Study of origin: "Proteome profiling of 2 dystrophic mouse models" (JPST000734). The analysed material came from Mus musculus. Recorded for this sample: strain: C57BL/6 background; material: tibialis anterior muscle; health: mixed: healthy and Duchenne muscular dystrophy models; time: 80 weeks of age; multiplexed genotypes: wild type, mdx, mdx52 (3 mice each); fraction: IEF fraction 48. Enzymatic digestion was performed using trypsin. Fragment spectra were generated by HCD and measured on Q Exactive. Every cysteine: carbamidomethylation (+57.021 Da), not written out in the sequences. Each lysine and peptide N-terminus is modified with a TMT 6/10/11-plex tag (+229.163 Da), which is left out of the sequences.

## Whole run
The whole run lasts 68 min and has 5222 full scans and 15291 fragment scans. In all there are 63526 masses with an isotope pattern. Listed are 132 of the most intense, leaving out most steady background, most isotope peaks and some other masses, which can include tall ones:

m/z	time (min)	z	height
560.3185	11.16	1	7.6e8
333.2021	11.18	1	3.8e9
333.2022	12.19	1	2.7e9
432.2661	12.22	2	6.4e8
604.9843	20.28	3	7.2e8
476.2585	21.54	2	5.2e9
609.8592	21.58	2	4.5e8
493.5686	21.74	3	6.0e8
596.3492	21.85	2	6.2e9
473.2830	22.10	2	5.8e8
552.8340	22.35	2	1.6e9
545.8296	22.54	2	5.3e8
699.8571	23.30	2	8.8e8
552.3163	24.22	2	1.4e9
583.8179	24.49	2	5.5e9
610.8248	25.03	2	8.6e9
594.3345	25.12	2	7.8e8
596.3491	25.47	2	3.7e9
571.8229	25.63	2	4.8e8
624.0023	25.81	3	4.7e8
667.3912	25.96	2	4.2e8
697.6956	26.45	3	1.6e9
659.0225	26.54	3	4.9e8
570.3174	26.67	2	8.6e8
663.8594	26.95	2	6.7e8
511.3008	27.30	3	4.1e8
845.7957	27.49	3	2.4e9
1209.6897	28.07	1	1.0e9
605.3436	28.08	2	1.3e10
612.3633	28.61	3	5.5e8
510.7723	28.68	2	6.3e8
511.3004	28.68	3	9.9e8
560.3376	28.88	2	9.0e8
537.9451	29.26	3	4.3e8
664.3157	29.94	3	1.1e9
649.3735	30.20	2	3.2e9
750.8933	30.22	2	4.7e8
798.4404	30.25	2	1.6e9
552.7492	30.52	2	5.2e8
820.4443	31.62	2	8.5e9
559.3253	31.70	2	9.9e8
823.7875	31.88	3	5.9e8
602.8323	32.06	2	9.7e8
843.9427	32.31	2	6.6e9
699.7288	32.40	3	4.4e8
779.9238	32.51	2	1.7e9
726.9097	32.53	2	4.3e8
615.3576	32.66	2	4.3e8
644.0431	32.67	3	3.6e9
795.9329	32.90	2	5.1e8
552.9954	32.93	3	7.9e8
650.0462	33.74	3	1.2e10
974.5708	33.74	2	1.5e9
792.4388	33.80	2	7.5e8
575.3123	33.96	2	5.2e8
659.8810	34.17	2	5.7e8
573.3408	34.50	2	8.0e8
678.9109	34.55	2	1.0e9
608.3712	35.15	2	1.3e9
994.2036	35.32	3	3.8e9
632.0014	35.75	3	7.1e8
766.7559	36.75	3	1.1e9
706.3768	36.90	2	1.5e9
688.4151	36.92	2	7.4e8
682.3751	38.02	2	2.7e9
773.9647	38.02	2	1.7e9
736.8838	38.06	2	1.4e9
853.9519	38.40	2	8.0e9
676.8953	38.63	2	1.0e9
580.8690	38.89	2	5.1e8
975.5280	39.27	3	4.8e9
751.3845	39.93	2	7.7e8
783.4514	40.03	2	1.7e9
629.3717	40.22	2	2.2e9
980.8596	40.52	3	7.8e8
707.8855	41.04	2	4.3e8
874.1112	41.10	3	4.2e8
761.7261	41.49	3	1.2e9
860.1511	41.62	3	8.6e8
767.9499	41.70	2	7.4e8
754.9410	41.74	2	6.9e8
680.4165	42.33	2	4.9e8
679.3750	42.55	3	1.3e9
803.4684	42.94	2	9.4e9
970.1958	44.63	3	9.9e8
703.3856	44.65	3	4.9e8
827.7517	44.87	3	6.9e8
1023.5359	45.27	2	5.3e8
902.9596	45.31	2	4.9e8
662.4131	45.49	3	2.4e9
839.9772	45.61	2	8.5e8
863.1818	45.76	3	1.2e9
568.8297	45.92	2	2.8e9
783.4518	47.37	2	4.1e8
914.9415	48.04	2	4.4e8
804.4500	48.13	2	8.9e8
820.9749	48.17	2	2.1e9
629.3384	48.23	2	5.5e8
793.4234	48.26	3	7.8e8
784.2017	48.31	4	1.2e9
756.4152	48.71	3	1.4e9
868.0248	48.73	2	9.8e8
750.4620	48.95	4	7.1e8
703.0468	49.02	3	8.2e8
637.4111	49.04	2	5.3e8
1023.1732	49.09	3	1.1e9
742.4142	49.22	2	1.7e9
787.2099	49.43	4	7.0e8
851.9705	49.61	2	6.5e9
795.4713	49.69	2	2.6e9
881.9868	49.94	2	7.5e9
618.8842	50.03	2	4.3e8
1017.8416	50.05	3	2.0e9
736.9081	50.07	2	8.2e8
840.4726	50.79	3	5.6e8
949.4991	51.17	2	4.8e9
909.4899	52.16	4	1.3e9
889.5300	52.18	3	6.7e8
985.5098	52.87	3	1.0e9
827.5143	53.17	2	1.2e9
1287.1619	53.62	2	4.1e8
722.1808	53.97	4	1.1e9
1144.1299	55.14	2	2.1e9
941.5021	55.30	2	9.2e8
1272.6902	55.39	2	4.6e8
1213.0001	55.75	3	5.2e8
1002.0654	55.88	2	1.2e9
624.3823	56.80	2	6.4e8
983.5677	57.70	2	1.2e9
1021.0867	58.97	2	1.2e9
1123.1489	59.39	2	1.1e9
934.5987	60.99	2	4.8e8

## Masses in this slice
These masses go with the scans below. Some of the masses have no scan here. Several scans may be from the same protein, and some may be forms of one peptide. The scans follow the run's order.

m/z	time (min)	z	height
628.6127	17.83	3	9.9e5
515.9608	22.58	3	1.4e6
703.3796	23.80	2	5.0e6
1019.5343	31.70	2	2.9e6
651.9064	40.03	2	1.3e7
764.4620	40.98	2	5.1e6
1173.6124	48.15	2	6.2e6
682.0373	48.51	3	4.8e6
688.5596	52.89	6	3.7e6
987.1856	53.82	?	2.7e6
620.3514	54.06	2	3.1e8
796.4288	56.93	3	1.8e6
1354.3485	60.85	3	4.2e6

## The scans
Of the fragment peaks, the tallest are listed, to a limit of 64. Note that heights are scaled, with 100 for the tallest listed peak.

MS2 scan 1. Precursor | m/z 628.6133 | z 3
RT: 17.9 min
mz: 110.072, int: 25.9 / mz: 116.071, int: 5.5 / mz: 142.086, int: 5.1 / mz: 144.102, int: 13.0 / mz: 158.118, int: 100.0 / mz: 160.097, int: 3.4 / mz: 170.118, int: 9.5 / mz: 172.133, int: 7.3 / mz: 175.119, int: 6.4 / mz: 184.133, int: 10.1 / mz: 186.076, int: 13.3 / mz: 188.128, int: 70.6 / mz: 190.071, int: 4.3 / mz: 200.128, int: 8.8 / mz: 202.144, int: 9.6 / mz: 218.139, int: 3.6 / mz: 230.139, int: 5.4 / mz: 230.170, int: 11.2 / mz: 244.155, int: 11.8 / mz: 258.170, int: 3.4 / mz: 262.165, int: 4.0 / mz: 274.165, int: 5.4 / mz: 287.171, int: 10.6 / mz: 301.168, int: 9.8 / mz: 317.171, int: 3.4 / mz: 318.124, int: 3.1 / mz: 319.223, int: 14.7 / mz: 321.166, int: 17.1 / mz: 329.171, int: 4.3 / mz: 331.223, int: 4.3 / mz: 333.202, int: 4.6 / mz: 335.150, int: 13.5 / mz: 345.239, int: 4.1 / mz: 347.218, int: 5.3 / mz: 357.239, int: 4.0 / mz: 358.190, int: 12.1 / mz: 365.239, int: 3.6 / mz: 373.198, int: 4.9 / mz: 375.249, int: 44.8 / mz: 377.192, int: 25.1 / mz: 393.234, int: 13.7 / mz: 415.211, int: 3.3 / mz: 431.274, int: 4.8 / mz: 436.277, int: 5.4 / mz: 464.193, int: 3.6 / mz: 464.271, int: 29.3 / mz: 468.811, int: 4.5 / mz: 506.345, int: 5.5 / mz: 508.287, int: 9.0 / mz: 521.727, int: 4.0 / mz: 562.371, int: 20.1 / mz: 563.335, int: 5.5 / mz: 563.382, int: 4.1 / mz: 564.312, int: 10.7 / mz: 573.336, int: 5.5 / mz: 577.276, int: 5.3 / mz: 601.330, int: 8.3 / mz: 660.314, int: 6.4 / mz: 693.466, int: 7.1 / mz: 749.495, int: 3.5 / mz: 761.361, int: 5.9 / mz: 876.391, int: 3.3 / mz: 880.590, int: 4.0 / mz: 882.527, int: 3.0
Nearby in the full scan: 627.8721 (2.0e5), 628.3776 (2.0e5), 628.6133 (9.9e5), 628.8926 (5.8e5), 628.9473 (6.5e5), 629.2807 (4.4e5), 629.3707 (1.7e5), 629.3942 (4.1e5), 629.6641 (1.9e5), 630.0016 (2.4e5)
Ions assigned: 175.119 y1+ | 335.150 y2+ | 464.193 y3+ | 577.276 y4+ | 393.234 b1+ | 464.271 b2+ | 601.330 b3+ | 301.168 b3++ | 358.190 b4++ | 415.211 b5++ | 318.124 y2-NH3+ | 660.314 y5-CH4SO+ | 761.361 y6-CH4SO+ | 876.391 y7-CH4SO+ | 521.727 b7-NH3++ | 365.239 a1+ | 436.277 a2+ | 573.336 a3+ | 110.072 imm(H) | 230.170 cleaved tag
ID: YAHNNDDTM(+15.99)LECR (prob. 99%)
Source protein: 43 kDa receptor-associated protein of the synapse (Rapsn, P12672)

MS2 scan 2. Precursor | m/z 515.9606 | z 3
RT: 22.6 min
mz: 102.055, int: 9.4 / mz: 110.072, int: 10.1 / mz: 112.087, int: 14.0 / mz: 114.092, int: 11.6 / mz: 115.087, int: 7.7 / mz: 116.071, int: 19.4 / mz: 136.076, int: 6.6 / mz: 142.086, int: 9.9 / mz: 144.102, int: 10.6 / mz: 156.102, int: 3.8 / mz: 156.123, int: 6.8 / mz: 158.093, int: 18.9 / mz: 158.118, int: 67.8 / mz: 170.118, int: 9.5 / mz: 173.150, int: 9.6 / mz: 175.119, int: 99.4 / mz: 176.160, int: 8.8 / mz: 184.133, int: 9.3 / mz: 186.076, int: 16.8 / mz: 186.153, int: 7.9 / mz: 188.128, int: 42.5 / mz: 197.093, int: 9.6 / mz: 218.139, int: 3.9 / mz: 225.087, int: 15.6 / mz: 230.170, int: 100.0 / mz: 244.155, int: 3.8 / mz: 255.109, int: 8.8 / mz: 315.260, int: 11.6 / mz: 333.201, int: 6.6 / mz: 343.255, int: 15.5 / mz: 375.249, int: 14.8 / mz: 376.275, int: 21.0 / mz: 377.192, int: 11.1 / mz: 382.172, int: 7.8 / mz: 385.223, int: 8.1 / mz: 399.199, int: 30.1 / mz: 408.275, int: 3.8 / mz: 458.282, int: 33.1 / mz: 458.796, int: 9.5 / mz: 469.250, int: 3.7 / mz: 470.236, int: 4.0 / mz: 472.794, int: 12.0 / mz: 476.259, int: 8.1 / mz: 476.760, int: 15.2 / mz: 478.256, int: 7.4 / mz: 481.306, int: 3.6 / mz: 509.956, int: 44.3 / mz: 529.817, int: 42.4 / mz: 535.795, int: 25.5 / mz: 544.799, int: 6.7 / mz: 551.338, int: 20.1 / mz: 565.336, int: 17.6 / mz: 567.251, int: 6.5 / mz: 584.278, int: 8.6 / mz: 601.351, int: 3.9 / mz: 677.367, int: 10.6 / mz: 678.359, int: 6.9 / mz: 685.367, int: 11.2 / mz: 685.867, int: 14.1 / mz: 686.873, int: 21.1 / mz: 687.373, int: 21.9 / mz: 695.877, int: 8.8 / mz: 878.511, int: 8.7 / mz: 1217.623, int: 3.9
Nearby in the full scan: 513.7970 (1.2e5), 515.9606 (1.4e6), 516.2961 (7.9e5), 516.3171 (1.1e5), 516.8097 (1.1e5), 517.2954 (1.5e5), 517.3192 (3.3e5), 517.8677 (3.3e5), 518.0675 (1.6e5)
Ions assigned: -
ID: unidentified

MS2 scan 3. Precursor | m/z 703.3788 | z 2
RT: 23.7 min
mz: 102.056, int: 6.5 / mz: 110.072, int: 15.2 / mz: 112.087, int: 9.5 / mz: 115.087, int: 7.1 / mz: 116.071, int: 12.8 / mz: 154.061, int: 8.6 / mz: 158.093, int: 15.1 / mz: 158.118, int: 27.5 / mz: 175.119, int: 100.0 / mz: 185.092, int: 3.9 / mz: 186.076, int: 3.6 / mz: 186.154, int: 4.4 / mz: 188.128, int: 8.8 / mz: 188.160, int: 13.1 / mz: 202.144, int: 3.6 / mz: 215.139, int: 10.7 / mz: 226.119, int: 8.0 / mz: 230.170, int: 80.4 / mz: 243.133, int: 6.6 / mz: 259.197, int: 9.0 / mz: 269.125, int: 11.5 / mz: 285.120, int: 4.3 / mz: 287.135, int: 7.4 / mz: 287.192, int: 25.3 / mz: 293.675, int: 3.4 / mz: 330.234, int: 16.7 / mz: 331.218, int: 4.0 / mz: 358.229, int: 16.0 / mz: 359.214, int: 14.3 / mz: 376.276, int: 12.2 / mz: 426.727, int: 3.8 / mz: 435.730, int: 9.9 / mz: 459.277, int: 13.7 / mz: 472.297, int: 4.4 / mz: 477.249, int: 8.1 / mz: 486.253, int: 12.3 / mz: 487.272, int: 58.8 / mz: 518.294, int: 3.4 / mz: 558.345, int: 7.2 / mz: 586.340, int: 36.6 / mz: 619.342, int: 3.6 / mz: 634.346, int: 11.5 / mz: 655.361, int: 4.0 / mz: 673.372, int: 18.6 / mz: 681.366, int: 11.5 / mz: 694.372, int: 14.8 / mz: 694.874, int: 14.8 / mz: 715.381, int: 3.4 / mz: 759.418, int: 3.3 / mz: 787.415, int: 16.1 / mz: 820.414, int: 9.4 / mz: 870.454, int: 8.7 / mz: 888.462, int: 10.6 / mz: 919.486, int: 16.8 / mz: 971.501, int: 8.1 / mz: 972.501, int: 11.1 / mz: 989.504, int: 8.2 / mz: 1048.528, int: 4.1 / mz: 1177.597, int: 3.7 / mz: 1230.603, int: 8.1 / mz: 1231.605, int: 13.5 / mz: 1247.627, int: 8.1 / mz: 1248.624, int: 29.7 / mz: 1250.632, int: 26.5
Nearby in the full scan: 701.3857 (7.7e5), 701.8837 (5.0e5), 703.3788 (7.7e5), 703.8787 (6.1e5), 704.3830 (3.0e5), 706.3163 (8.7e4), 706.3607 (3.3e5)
Ions assigned: 175.119 y1+ | 518.294 y4+ | 619.342 y5+ | 820.414 y7+ | 919.486 y8+ | 1048.528 y9+ | 287.192 b1+ | 358.229 b2+ | 487.272 b3+ | 586.340 b4+ | 673.372 b5+ | 787.415 b6+ | 888.462 b7+ | 989.504 b8+ | 158.093 y1-NH3+ | 287.135 y2-NH3+ | 715.381 y6-H2O+ | 655.361 b5-H2O+ | 870.454 b7-H2O+ | 971.501 b8-H2O+ | 259.197 a1+ | 330.234 a2+ | 459.277 a3+ | 558.345 a4+ | 759.418 a6+ | 694.372 prec-H2O++ | 215.139 TL internal | 243.133 LE internal | 102.056 imm(E) | 112.087 imm(R-NH3) | 230.170 cleaved tag | 694.874 prec-H2O++ isotope
ID: GAEVSNTTLER (prob. 99%)
Source protein: Zinc phosphodiesterase ELAC protein 2 (Elac2, Q80Y81)

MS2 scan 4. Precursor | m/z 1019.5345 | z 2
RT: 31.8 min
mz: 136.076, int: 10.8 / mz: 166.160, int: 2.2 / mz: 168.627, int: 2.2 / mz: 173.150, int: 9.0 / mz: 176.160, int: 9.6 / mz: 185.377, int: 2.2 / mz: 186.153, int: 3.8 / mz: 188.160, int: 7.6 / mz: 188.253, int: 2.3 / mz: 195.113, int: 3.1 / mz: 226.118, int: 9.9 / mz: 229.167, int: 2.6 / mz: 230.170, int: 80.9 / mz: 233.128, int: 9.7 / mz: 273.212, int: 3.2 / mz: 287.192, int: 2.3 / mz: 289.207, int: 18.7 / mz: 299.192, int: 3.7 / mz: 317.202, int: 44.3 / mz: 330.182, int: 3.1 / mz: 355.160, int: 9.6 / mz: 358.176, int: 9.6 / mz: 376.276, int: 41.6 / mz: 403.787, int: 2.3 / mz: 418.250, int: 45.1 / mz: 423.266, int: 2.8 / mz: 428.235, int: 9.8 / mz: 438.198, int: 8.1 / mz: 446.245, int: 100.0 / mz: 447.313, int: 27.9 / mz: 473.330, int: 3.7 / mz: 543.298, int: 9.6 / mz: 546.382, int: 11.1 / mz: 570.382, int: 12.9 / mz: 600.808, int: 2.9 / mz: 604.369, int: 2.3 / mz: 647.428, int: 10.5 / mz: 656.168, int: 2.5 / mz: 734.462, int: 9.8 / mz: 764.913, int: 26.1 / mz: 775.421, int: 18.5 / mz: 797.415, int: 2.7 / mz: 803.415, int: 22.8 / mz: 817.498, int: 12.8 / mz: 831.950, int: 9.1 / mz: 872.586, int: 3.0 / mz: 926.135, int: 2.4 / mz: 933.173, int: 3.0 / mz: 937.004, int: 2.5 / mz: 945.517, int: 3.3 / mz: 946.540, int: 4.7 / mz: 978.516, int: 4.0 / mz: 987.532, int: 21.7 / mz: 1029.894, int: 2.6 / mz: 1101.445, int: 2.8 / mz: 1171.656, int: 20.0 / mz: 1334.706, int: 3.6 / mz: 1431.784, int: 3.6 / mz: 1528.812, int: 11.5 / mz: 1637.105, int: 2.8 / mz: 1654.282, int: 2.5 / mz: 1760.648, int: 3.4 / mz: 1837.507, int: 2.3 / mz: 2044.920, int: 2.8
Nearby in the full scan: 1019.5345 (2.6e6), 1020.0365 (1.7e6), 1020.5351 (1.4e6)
Ions assigned: 376.276 y1+ | 447.313 y2+ | 546.382 y3+ | 647.428 y4+ | 734.462 y5+ | 317.202 b1+ | 446.245 b2+ | 543.298 b3+ | 803.415 b5+ | 817.498 y6-CH4SO+ | 946.540 y7-CH4SO+ | 1171.656 y9-CH4SO+ | 1528.812 y12-CH4SO+ | 428.235 b2-H2O+ | 289.207 a1+ | 418.250 a2+ | 775.421 a5+ | 987.532 prec-CH4SO++ | 195.113 PP internal | 226.118 PQ internal | 355.160 PQE internal | 358.176 PPY internal | 136.076 imm(Y) | 230.170 cleaved tag
ID: SEPPYPQEM(+15.99)STVAK (prob. 99%)
Source protein: Ribosomal protein S6 kinase alpha-5 (Rps6ka5, Q8C050)

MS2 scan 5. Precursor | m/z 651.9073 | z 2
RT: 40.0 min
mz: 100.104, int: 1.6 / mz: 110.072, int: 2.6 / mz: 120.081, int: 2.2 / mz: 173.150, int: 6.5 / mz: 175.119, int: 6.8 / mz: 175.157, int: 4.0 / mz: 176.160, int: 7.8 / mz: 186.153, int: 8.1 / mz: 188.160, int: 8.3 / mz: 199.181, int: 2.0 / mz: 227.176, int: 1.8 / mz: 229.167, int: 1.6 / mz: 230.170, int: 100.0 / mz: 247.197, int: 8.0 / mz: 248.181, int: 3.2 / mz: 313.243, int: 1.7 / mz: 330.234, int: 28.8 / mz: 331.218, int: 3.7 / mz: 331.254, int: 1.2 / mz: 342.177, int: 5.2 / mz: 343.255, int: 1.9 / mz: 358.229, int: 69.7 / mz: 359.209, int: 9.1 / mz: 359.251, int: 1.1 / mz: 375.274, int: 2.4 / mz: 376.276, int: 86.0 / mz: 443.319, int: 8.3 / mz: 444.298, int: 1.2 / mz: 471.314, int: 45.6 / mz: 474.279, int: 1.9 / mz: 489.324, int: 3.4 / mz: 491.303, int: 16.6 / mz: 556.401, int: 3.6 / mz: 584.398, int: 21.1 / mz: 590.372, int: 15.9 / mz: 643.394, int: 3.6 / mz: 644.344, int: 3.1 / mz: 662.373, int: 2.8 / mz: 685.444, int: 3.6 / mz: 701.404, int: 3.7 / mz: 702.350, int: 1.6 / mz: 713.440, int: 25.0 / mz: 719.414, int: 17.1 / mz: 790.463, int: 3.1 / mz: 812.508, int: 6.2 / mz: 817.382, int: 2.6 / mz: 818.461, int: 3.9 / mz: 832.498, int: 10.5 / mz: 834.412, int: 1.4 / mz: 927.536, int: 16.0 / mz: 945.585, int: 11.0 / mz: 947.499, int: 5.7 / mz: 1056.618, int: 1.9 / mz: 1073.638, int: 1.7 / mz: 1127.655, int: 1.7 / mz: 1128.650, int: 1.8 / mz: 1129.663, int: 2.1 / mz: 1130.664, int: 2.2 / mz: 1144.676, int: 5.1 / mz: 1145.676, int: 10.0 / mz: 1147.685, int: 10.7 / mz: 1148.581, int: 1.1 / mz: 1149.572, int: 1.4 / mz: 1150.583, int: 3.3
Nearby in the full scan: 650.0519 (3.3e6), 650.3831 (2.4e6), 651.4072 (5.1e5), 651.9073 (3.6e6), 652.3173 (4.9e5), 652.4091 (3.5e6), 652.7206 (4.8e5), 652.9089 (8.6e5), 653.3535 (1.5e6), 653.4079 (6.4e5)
Ions assigned: 376.276 y1+ | 491.303 y2+ | 590.372 y3+ | 719.414 y4+ | 832.498 y5+ | 945.585 y6+ | 358.229 b1+ | 471.314 b2+ | 584.398 b3+ | 713.440 b4+ | 812.508 b5+ | 927.536 b6+ | 359.251 y1-NH3+ | 474.279 y2-NH3+ | 701.404 y4-H2O+ | 330.234 a1+ | 443.319 a2+ | 556.401 a3+ | 685.444 a4+ | 643.394 prec-NH3++ | 199.181 LI-CO internal | 227.176 LI internal | 230.170 cleaved tag
ID: QLIEVDK (prob. 99%)
Source protein: Branched-chain-amino-acid aminotransferase, mitochondrial (Bcat2, O35855)

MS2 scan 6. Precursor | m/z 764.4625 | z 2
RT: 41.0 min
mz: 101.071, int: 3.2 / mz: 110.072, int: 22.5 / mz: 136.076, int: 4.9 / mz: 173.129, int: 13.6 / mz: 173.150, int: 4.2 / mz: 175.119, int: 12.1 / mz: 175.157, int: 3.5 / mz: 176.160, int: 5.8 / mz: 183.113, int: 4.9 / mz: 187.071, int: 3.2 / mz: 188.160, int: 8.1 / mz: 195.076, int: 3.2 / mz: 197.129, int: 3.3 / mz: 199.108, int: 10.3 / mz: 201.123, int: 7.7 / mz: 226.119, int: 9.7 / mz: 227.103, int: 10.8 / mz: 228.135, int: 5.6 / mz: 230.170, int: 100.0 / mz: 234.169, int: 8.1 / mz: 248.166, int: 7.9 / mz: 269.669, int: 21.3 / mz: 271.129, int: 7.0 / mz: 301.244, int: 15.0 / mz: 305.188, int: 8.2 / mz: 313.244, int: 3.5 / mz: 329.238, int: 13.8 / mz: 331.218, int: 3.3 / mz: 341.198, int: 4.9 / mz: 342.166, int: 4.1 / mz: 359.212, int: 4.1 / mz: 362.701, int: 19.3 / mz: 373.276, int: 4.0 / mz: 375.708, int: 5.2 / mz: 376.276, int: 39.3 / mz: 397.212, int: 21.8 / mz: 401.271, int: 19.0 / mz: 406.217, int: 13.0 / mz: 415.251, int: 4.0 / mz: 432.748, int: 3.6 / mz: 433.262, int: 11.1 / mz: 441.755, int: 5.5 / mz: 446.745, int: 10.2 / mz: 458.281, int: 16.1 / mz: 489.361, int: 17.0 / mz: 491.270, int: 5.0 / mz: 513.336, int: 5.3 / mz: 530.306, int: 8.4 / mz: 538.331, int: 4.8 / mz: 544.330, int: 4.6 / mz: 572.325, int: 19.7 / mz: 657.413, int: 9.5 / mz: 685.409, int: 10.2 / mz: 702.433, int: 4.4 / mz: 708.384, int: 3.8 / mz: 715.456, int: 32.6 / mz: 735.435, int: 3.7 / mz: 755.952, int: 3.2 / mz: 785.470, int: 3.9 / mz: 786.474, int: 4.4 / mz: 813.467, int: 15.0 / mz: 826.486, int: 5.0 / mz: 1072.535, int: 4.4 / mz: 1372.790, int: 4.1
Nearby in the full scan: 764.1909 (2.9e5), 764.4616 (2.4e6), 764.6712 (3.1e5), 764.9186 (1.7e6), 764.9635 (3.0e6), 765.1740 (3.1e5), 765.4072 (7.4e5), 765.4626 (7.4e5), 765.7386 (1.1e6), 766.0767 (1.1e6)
Ions assigned: 376.276 y1+ | 489.361 y2+ | 715.456 y4+ | 329.238 b1+ | 458.281 b2+ | 572.325 b3+ | 685.409 b4+ | 813.467 b5+ | 826.486 y5-NH3+ | 301.244 a1+ | 544.330 a3+ | 657.413 a4+ | 785.470 a5+ | 755.952 prec-NH3++ | 101.071 imm(Q) | 230.170 cleaved tag
ID: VENLQPEIK (prob. 99%)
Source protein: Cytochrome c oxidase assembly protein COX18, mitochondrial (Cox18, Q8VC74)

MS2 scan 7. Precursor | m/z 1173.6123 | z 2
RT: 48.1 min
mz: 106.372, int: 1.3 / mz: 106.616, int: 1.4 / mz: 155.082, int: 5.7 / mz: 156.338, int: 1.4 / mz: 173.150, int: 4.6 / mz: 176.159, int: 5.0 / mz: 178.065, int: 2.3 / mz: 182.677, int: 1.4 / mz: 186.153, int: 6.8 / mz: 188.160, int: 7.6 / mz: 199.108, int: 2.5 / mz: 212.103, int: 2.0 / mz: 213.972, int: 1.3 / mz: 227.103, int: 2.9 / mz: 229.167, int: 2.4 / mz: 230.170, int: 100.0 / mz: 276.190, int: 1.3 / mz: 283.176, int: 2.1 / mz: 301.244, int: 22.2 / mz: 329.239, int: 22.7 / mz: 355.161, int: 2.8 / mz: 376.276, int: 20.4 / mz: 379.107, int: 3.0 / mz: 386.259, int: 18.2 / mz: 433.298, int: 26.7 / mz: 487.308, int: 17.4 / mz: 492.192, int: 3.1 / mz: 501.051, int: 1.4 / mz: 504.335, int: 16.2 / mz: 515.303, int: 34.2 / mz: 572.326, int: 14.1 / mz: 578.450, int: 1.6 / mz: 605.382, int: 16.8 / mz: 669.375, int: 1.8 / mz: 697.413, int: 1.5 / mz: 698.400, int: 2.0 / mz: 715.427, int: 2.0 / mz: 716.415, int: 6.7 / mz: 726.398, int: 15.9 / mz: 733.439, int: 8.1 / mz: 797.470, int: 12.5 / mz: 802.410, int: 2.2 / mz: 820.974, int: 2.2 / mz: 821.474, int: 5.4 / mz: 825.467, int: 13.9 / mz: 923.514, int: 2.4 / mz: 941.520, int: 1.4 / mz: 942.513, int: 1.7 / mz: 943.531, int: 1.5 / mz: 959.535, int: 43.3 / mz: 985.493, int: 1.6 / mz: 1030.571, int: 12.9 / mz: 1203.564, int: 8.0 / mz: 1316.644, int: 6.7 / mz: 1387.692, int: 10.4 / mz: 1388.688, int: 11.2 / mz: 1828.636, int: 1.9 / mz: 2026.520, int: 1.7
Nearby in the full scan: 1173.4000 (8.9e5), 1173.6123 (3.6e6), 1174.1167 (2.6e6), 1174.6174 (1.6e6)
Ions assigned: 376.276 y1+ | 433.298 y2+ | 504.335 y3+ | 605.382 y4+ | 733.439 y5+ | 959.535 y7+ | 1030.571 y8+ | 329.239 b1+ | 386.259 b2+ | 515.303 b3+ | 572.326 b4+ | 669.375 b5+ | 726.398 b6+ | 825.467 b7+ | 985.493 b8+ | 1203.564 b9+ | 1316.644 b10+ | 1387.692 b11+ | 715.427 y5-H2O+ | 716.415 y5-NH3+ | 941.520 y7-H2O+ | 942.513 y7-NH3+ | 802.410 y12-NH3++ | 301.244 a1+ | 487.308 a3+ | 698.400 a6+ | 797.470 a7+ | 155.082 GP internal | 199.108 PE-CO internal | 212.103 GPG internal | 227.103 PE internal | 355.161 PEQ internal | 379.107 CW(+31.99) internal | 492.192 CW(+31.99)L internal | 230.170 cleaved tag | 1388.688 b11+ isotope
ID: VGEGPGVCW(+31.99)LAPEQTAGK (prob. 90%)
Source protein: Aminopeptidase B (Rnpep, Q8VCT3)

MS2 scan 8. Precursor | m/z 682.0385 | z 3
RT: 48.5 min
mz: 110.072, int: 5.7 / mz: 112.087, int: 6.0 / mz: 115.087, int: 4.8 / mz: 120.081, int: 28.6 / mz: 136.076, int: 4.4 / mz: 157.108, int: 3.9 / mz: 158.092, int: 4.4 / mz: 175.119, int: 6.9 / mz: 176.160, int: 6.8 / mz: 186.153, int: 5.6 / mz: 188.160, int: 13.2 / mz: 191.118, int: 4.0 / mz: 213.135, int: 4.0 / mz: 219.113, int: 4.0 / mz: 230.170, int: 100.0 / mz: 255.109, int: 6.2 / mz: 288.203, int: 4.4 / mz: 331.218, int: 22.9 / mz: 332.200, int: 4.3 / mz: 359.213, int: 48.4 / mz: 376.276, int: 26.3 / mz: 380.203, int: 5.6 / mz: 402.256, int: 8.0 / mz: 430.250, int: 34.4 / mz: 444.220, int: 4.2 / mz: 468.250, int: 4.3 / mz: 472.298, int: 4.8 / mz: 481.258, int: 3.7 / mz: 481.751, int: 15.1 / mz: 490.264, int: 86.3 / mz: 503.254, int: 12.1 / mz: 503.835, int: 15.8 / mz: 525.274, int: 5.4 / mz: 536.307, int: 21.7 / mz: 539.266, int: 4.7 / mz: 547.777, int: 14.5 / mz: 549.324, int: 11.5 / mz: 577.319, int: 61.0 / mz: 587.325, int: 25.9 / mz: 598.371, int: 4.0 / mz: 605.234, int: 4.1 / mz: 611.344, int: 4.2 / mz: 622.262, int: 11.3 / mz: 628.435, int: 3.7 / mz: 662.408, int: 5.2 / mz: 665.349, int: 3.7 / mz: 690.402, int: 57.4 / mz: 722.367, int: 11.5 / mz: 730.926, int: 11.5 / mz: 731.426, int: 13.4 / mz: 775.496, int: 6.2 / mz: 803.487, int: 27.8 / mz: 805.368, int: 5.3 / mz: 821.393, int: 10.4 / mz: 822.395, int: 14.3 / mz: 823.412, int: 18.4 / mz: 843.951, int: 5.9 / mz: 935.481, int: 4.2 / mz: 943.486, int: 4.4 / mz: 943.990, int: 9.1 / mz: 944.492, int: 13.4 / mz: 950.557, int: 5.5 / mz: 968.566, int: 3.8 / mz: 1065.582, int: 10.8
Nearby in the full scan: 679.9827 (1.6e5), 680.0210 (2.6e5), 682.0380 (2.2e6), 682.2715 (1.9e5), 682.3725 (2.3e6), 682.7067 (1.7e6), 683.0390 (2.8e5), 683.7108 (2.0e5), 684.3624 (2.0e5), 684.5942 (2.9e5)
Ions assigned: 376.276 y1+ | 536.307 y2+ | 665.349 y3+ | 722.367 y4+ | 823.412 y5+ | 490.264 y6++ | 547.777 y7++ | 359.213 b1+ | 430.250 b2+ | 577.319 b3+ | 690.402 b4+ | 803.487 b5+ | 950.557 b6+ | 1065.582 b7+ | 611.344 b8++ | 481.258 y6-H2O++ | 481.751 y6-NH3++ | 539.266 y7-NH3++ | 331.218 a1+ | 402.256 a2+ | 549.324 a3+ | 662.408 a4+ | 775.496 a5+ | 191.118 AF-CO internal | 219.113 AF internal | 444.220 RTGE internal | 112.087 imm(R-NH3) | 120.081 imm(F) | 230.170 cleaved tag
ID: EAFLLFDRTGECK (prob. 99%)
Source protein: Myosin light chain 1/3, skeletal muscle isoform (Myl1, P05977)

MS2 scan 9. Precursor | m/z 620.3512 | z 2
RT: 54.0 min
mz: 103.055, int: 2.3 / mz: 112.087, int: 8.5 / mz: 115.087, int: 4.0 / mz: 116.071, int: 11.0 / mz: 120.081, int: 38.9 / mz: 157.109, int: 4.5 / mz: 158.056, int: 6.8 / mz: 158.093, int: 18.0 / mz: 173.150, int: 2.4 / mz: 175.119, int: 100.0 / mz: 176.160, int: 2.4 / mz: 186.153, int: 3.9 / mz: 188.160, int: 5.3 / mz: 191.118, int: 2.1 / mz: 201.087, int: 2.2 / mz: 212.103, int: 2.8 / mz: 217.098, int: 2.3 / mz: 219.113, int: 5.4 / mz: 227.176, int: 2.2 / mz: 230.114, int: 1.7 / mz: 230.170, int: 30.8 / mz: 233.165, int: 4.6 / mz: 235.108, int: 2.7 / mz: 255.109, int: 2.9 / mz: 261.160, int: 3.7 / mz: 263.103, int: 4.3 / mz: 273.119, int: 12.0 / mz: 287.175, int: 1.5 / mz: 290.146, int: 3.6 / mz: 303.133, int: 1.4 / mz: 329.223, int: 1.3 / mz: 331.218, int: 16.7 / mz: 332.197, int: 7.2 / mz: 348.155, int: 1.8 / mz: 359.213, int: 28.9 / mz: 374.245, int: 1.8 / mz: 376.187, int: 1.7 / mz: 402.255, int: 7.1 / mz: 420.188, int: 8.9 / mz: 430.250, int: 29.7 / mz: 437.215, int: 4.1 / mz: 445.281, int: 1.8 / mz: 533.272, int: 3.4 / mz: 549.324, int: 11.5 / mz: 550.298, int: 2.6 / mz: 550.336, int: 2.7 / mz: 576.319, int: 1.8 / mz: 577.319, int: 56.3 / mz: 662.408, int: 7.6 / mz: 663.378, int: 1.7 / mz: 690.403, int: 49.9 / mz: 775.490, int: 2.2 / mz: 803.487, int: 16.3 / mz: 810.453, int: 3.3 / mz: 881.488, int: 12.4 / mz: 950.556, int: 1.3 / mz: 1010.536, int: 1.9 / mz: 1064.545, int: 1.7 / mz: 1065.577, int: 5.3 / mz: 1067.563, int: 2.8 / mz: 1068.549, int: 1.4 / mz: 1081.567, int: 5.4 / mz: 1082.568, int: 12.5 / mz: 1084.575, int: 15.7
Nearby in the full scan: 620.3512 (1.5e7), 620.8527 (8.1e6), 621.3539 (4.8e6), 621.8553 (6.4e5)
Compared with scan 8, this peptide measures about 804.41 Da lighter. Recurring here: that scan's b1+, b2+, b3+, b4+, b5+, b6+ and b7+.
Ions assigned: 175.119 y1+ | 290.146 y2+ | 437.215 y3+ | 550.298 y4+ | 663.378 y5+ | 332.197 y5++ | 810.453 y6+ | 881.488 y7+ | 359.213 b1+ | 430.250 b2+ | 577.319 b3+ | 690.403 b4+ | 803.487 b5+ | 950.556 b6+ | 1065.577 b7+ | 157.109 y1-H2O+ | 158.093 y1-NH3+ | 273.119 y2-NH3+ | 420.188 y3-NH3+ | 533.272 y4-NH3+ | 331.218 a1+ | 402.255 a2+ | 549.324 a3+ | 662.408 a4+ | 775.490 a5+ | 191.118 AF-CO internal | 219.113 AF internal | 227.176 LL internal | 233.165 FL-CO internal | 235.108 FD-CO internal | 261.160 FL internal | 263.103 FD internal | 374.245 FLL internal | 376.187 LFD internal | 445.281 AFLL internal | 112.087 imm(R-NH3) | 120.081 imm(F) | 230.170 cleaved tag
ID: EAFLLFDR (prob. 99%)
Source protein: Myosin light chain 1/3, skeletal muscle isoform (Myl1, P05977) (or a close relative)

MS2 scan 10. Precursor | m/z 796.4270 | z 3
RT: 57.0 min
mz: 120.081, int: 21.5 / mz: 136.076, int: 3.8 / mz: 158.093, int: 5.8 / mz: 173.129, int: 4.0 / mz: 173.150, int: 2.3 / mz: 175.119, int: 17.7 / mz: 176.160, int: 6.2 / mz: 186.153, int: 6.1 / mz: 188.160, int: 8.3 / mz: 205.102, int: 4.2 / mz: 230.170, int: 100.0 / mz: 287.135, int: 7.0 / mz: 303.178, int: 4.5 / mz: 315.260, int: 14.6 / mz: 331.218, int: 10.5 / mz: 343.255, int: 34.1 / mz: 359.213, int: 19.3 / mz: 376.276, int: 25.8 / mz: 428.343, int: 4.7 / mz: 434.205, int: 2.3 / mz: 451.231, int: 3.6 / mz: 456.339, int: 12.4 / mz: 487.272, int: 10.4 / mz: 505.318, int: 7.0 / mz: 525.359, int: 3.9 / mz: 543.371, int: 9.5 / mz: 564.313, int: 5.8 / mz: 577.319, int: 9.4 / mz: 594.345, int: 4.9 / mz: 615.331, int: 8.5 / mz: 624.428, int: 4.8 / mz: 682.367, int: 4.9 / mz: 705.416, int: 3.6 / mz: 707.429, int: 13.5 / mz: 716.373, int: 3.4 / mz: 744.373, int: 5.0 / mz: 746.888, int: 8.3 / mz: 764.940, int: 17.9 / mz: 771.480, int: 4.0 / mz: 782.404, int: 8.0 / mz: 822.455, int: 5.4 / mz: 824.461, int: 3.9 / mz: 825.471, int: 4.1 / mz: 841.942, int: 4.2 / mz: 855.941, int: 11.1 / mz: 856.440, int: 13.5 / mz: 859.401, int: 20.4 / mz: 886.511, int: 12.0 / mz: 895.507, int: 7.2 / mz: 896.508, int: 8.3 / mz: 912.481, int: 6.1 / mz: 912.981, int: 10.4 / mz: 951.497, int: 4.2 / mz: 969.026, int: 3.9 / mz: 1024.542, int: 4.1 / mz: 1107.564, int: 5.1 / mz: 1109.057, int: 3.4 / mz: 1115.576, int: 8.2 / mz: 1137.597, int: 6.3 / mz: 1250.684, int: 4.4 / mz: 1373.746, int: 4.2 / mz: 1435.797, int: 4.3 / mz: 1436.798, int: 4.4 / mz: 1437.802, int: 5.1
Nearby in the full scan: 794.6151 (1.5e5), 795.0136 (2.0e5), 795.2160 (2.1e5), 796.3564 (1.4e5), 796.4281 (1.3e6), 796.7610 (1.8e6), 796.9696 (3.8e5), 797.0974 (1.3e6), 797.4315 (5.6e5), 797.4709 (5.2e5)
Ions assigned: -
ID: no peptide assigned

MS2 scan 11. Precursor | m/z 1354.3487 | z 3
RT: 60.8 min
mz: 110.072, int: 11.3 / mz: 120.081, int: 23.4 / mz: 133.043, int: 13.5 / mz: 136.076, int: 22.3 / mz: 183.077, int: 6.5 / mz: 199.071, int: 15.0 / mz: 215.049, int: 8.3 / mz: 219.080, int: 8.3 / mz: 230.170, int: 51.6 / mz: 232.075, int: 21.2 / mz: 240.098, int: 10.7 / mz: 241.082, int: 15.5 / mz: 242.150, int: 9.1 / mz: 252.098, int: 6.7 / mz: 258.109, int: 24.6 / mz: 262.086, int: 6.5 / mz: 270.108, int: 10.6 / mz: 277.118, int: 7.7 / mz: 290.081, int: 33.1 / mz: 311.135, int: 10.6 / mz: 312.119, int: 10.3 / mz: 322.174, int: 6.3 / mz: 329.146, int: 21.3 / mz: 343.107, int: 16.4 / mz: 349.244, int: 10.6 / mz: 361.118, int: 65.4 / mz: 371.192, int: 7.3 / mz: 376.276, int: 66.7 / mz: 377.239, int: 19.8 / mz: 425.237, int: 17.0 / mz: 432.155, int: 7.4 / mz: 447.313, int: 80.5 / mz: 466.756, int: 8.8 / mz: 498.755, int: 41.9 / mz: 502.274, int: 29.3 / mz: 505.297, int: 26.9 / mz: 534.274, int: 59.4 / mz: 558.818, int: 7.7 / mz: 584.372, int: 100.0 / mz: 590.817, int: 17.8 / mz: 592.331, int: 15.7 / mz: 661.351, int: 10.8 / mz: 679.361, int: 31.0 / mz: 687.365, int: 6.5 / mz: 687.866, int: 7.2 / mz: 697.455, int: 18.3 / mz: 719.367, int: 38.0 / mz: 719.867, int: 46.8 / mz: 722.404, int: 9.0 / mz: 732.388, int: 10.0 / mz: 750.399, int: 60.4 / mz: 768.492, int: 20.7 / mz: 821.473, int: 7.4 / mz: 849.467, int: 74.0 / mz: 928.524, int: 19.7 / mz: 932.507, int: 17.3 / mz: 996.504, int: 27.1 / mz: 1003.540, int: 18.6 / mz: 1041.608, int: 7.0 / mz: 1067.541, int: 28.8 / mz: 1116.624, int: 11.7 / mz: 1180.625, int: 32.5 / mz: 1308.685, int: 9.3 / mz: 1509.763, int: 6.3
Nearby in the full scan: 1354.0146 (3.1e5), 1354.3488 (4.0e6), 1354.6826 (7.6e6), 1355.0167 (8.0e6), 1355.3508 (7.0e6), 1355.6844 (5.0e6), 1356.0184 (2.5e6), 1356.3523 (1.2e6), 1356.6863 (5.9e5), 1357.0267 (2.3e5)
Ions assigned: 376.276 y1+ | 447.313 y2+ | 584.372 y3+ | 697.455 y4+ | 768.492 y5+ | 928.524 y6+ | 1041.608 y7+ | 377.239 b1+ | 505.297 b2+ | 592.331 b3+ | 679.361 b4+ | 750.399 b5+ | 849.467 b6+ | 996.504 b7+ | 1067.541 b8+ | 1180.625 b9+ | 1308.685 b10+ | 661.351 b4-H2O+ | 732.388 b5-H2O+ | 932.507 b7-CH4SO+ | 1003.540 b8-CH4SO+ | 1116.624 b9-CH4SO+ | 349.244 a1+ | 722.404 a5+ | 821.473 a6+ | 219.080 M(+15.99)A internal | 232.075 AC internal | 240.098 QE-H2O internal | 242.150 LQ internal | 258.109 QE internal | 262.086 CE-CO internal | 277.118 FE internal | 290.081 CE internal | 311.135 QEA-H2O internal | 329.146 QEA internal | 343.107 EAC-H2O internal | 361.118 EAC internal | 371.192 LQE internal | 432.155 ACEA internal | 110.072 imm(H) | 120.081 imm(F) | 133.043 imm(C(cam)) | 136.076 imm(Y) | 230.170 cleaved tag
ID: FQSSAVM(+15.99)ALQEACEAYLVGLFEDTNLCAIHAK (prob. 99%)
Source protein: Histone H3.1 (H3c1, P68433)

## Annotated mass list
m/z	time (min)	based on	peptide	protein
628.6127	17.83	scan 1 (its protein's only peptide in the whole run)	YAHNNDDTM(+15.99)LECR	Rapsn (rests on one peptide)
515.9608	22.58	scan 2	no label	-
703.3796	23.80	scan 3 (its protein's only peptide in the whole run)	GAEVSNTTLER	Elac2 (rests on one peptide)
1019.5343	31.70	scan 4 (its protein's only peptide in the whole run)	SEPPYPQEM(+15.99)STVAK	Rps6ka5 (rests on one peptide)
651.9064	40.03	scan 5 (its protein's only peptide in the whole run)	QLIEVDK	Bcat2 (rests on one peptide)
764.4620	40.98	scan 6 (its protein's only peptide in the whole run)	VENLQPEIK	Cox18 (rests on one peptide)
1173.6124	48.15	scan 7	VGEGPGVCW(+31.99)LAPEQTAGK	Rnpep
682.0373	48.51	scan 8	EAFLLFDRTGECK	Myl1
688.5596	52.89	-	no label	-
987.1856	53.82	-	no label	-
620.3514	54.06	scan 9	EAFLLFDR	Myl1 (or a close relative)
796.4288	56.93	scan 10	no label	-
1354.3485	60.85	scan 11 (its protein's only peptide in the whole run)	FQSSAVM(+15.99)ALQEACEAYLVGLFEDTNLCAIHAK	H3c1 (rests on one peptide)

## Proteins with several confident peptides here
- Scans 8 and 9: 2 peptides of Myosin light chain 1/3, skeletal muscle isoform (Myl1, P05977). These scans cover residues 51-63 of its 188 residues. 1 of the peptides could also come from a close relative.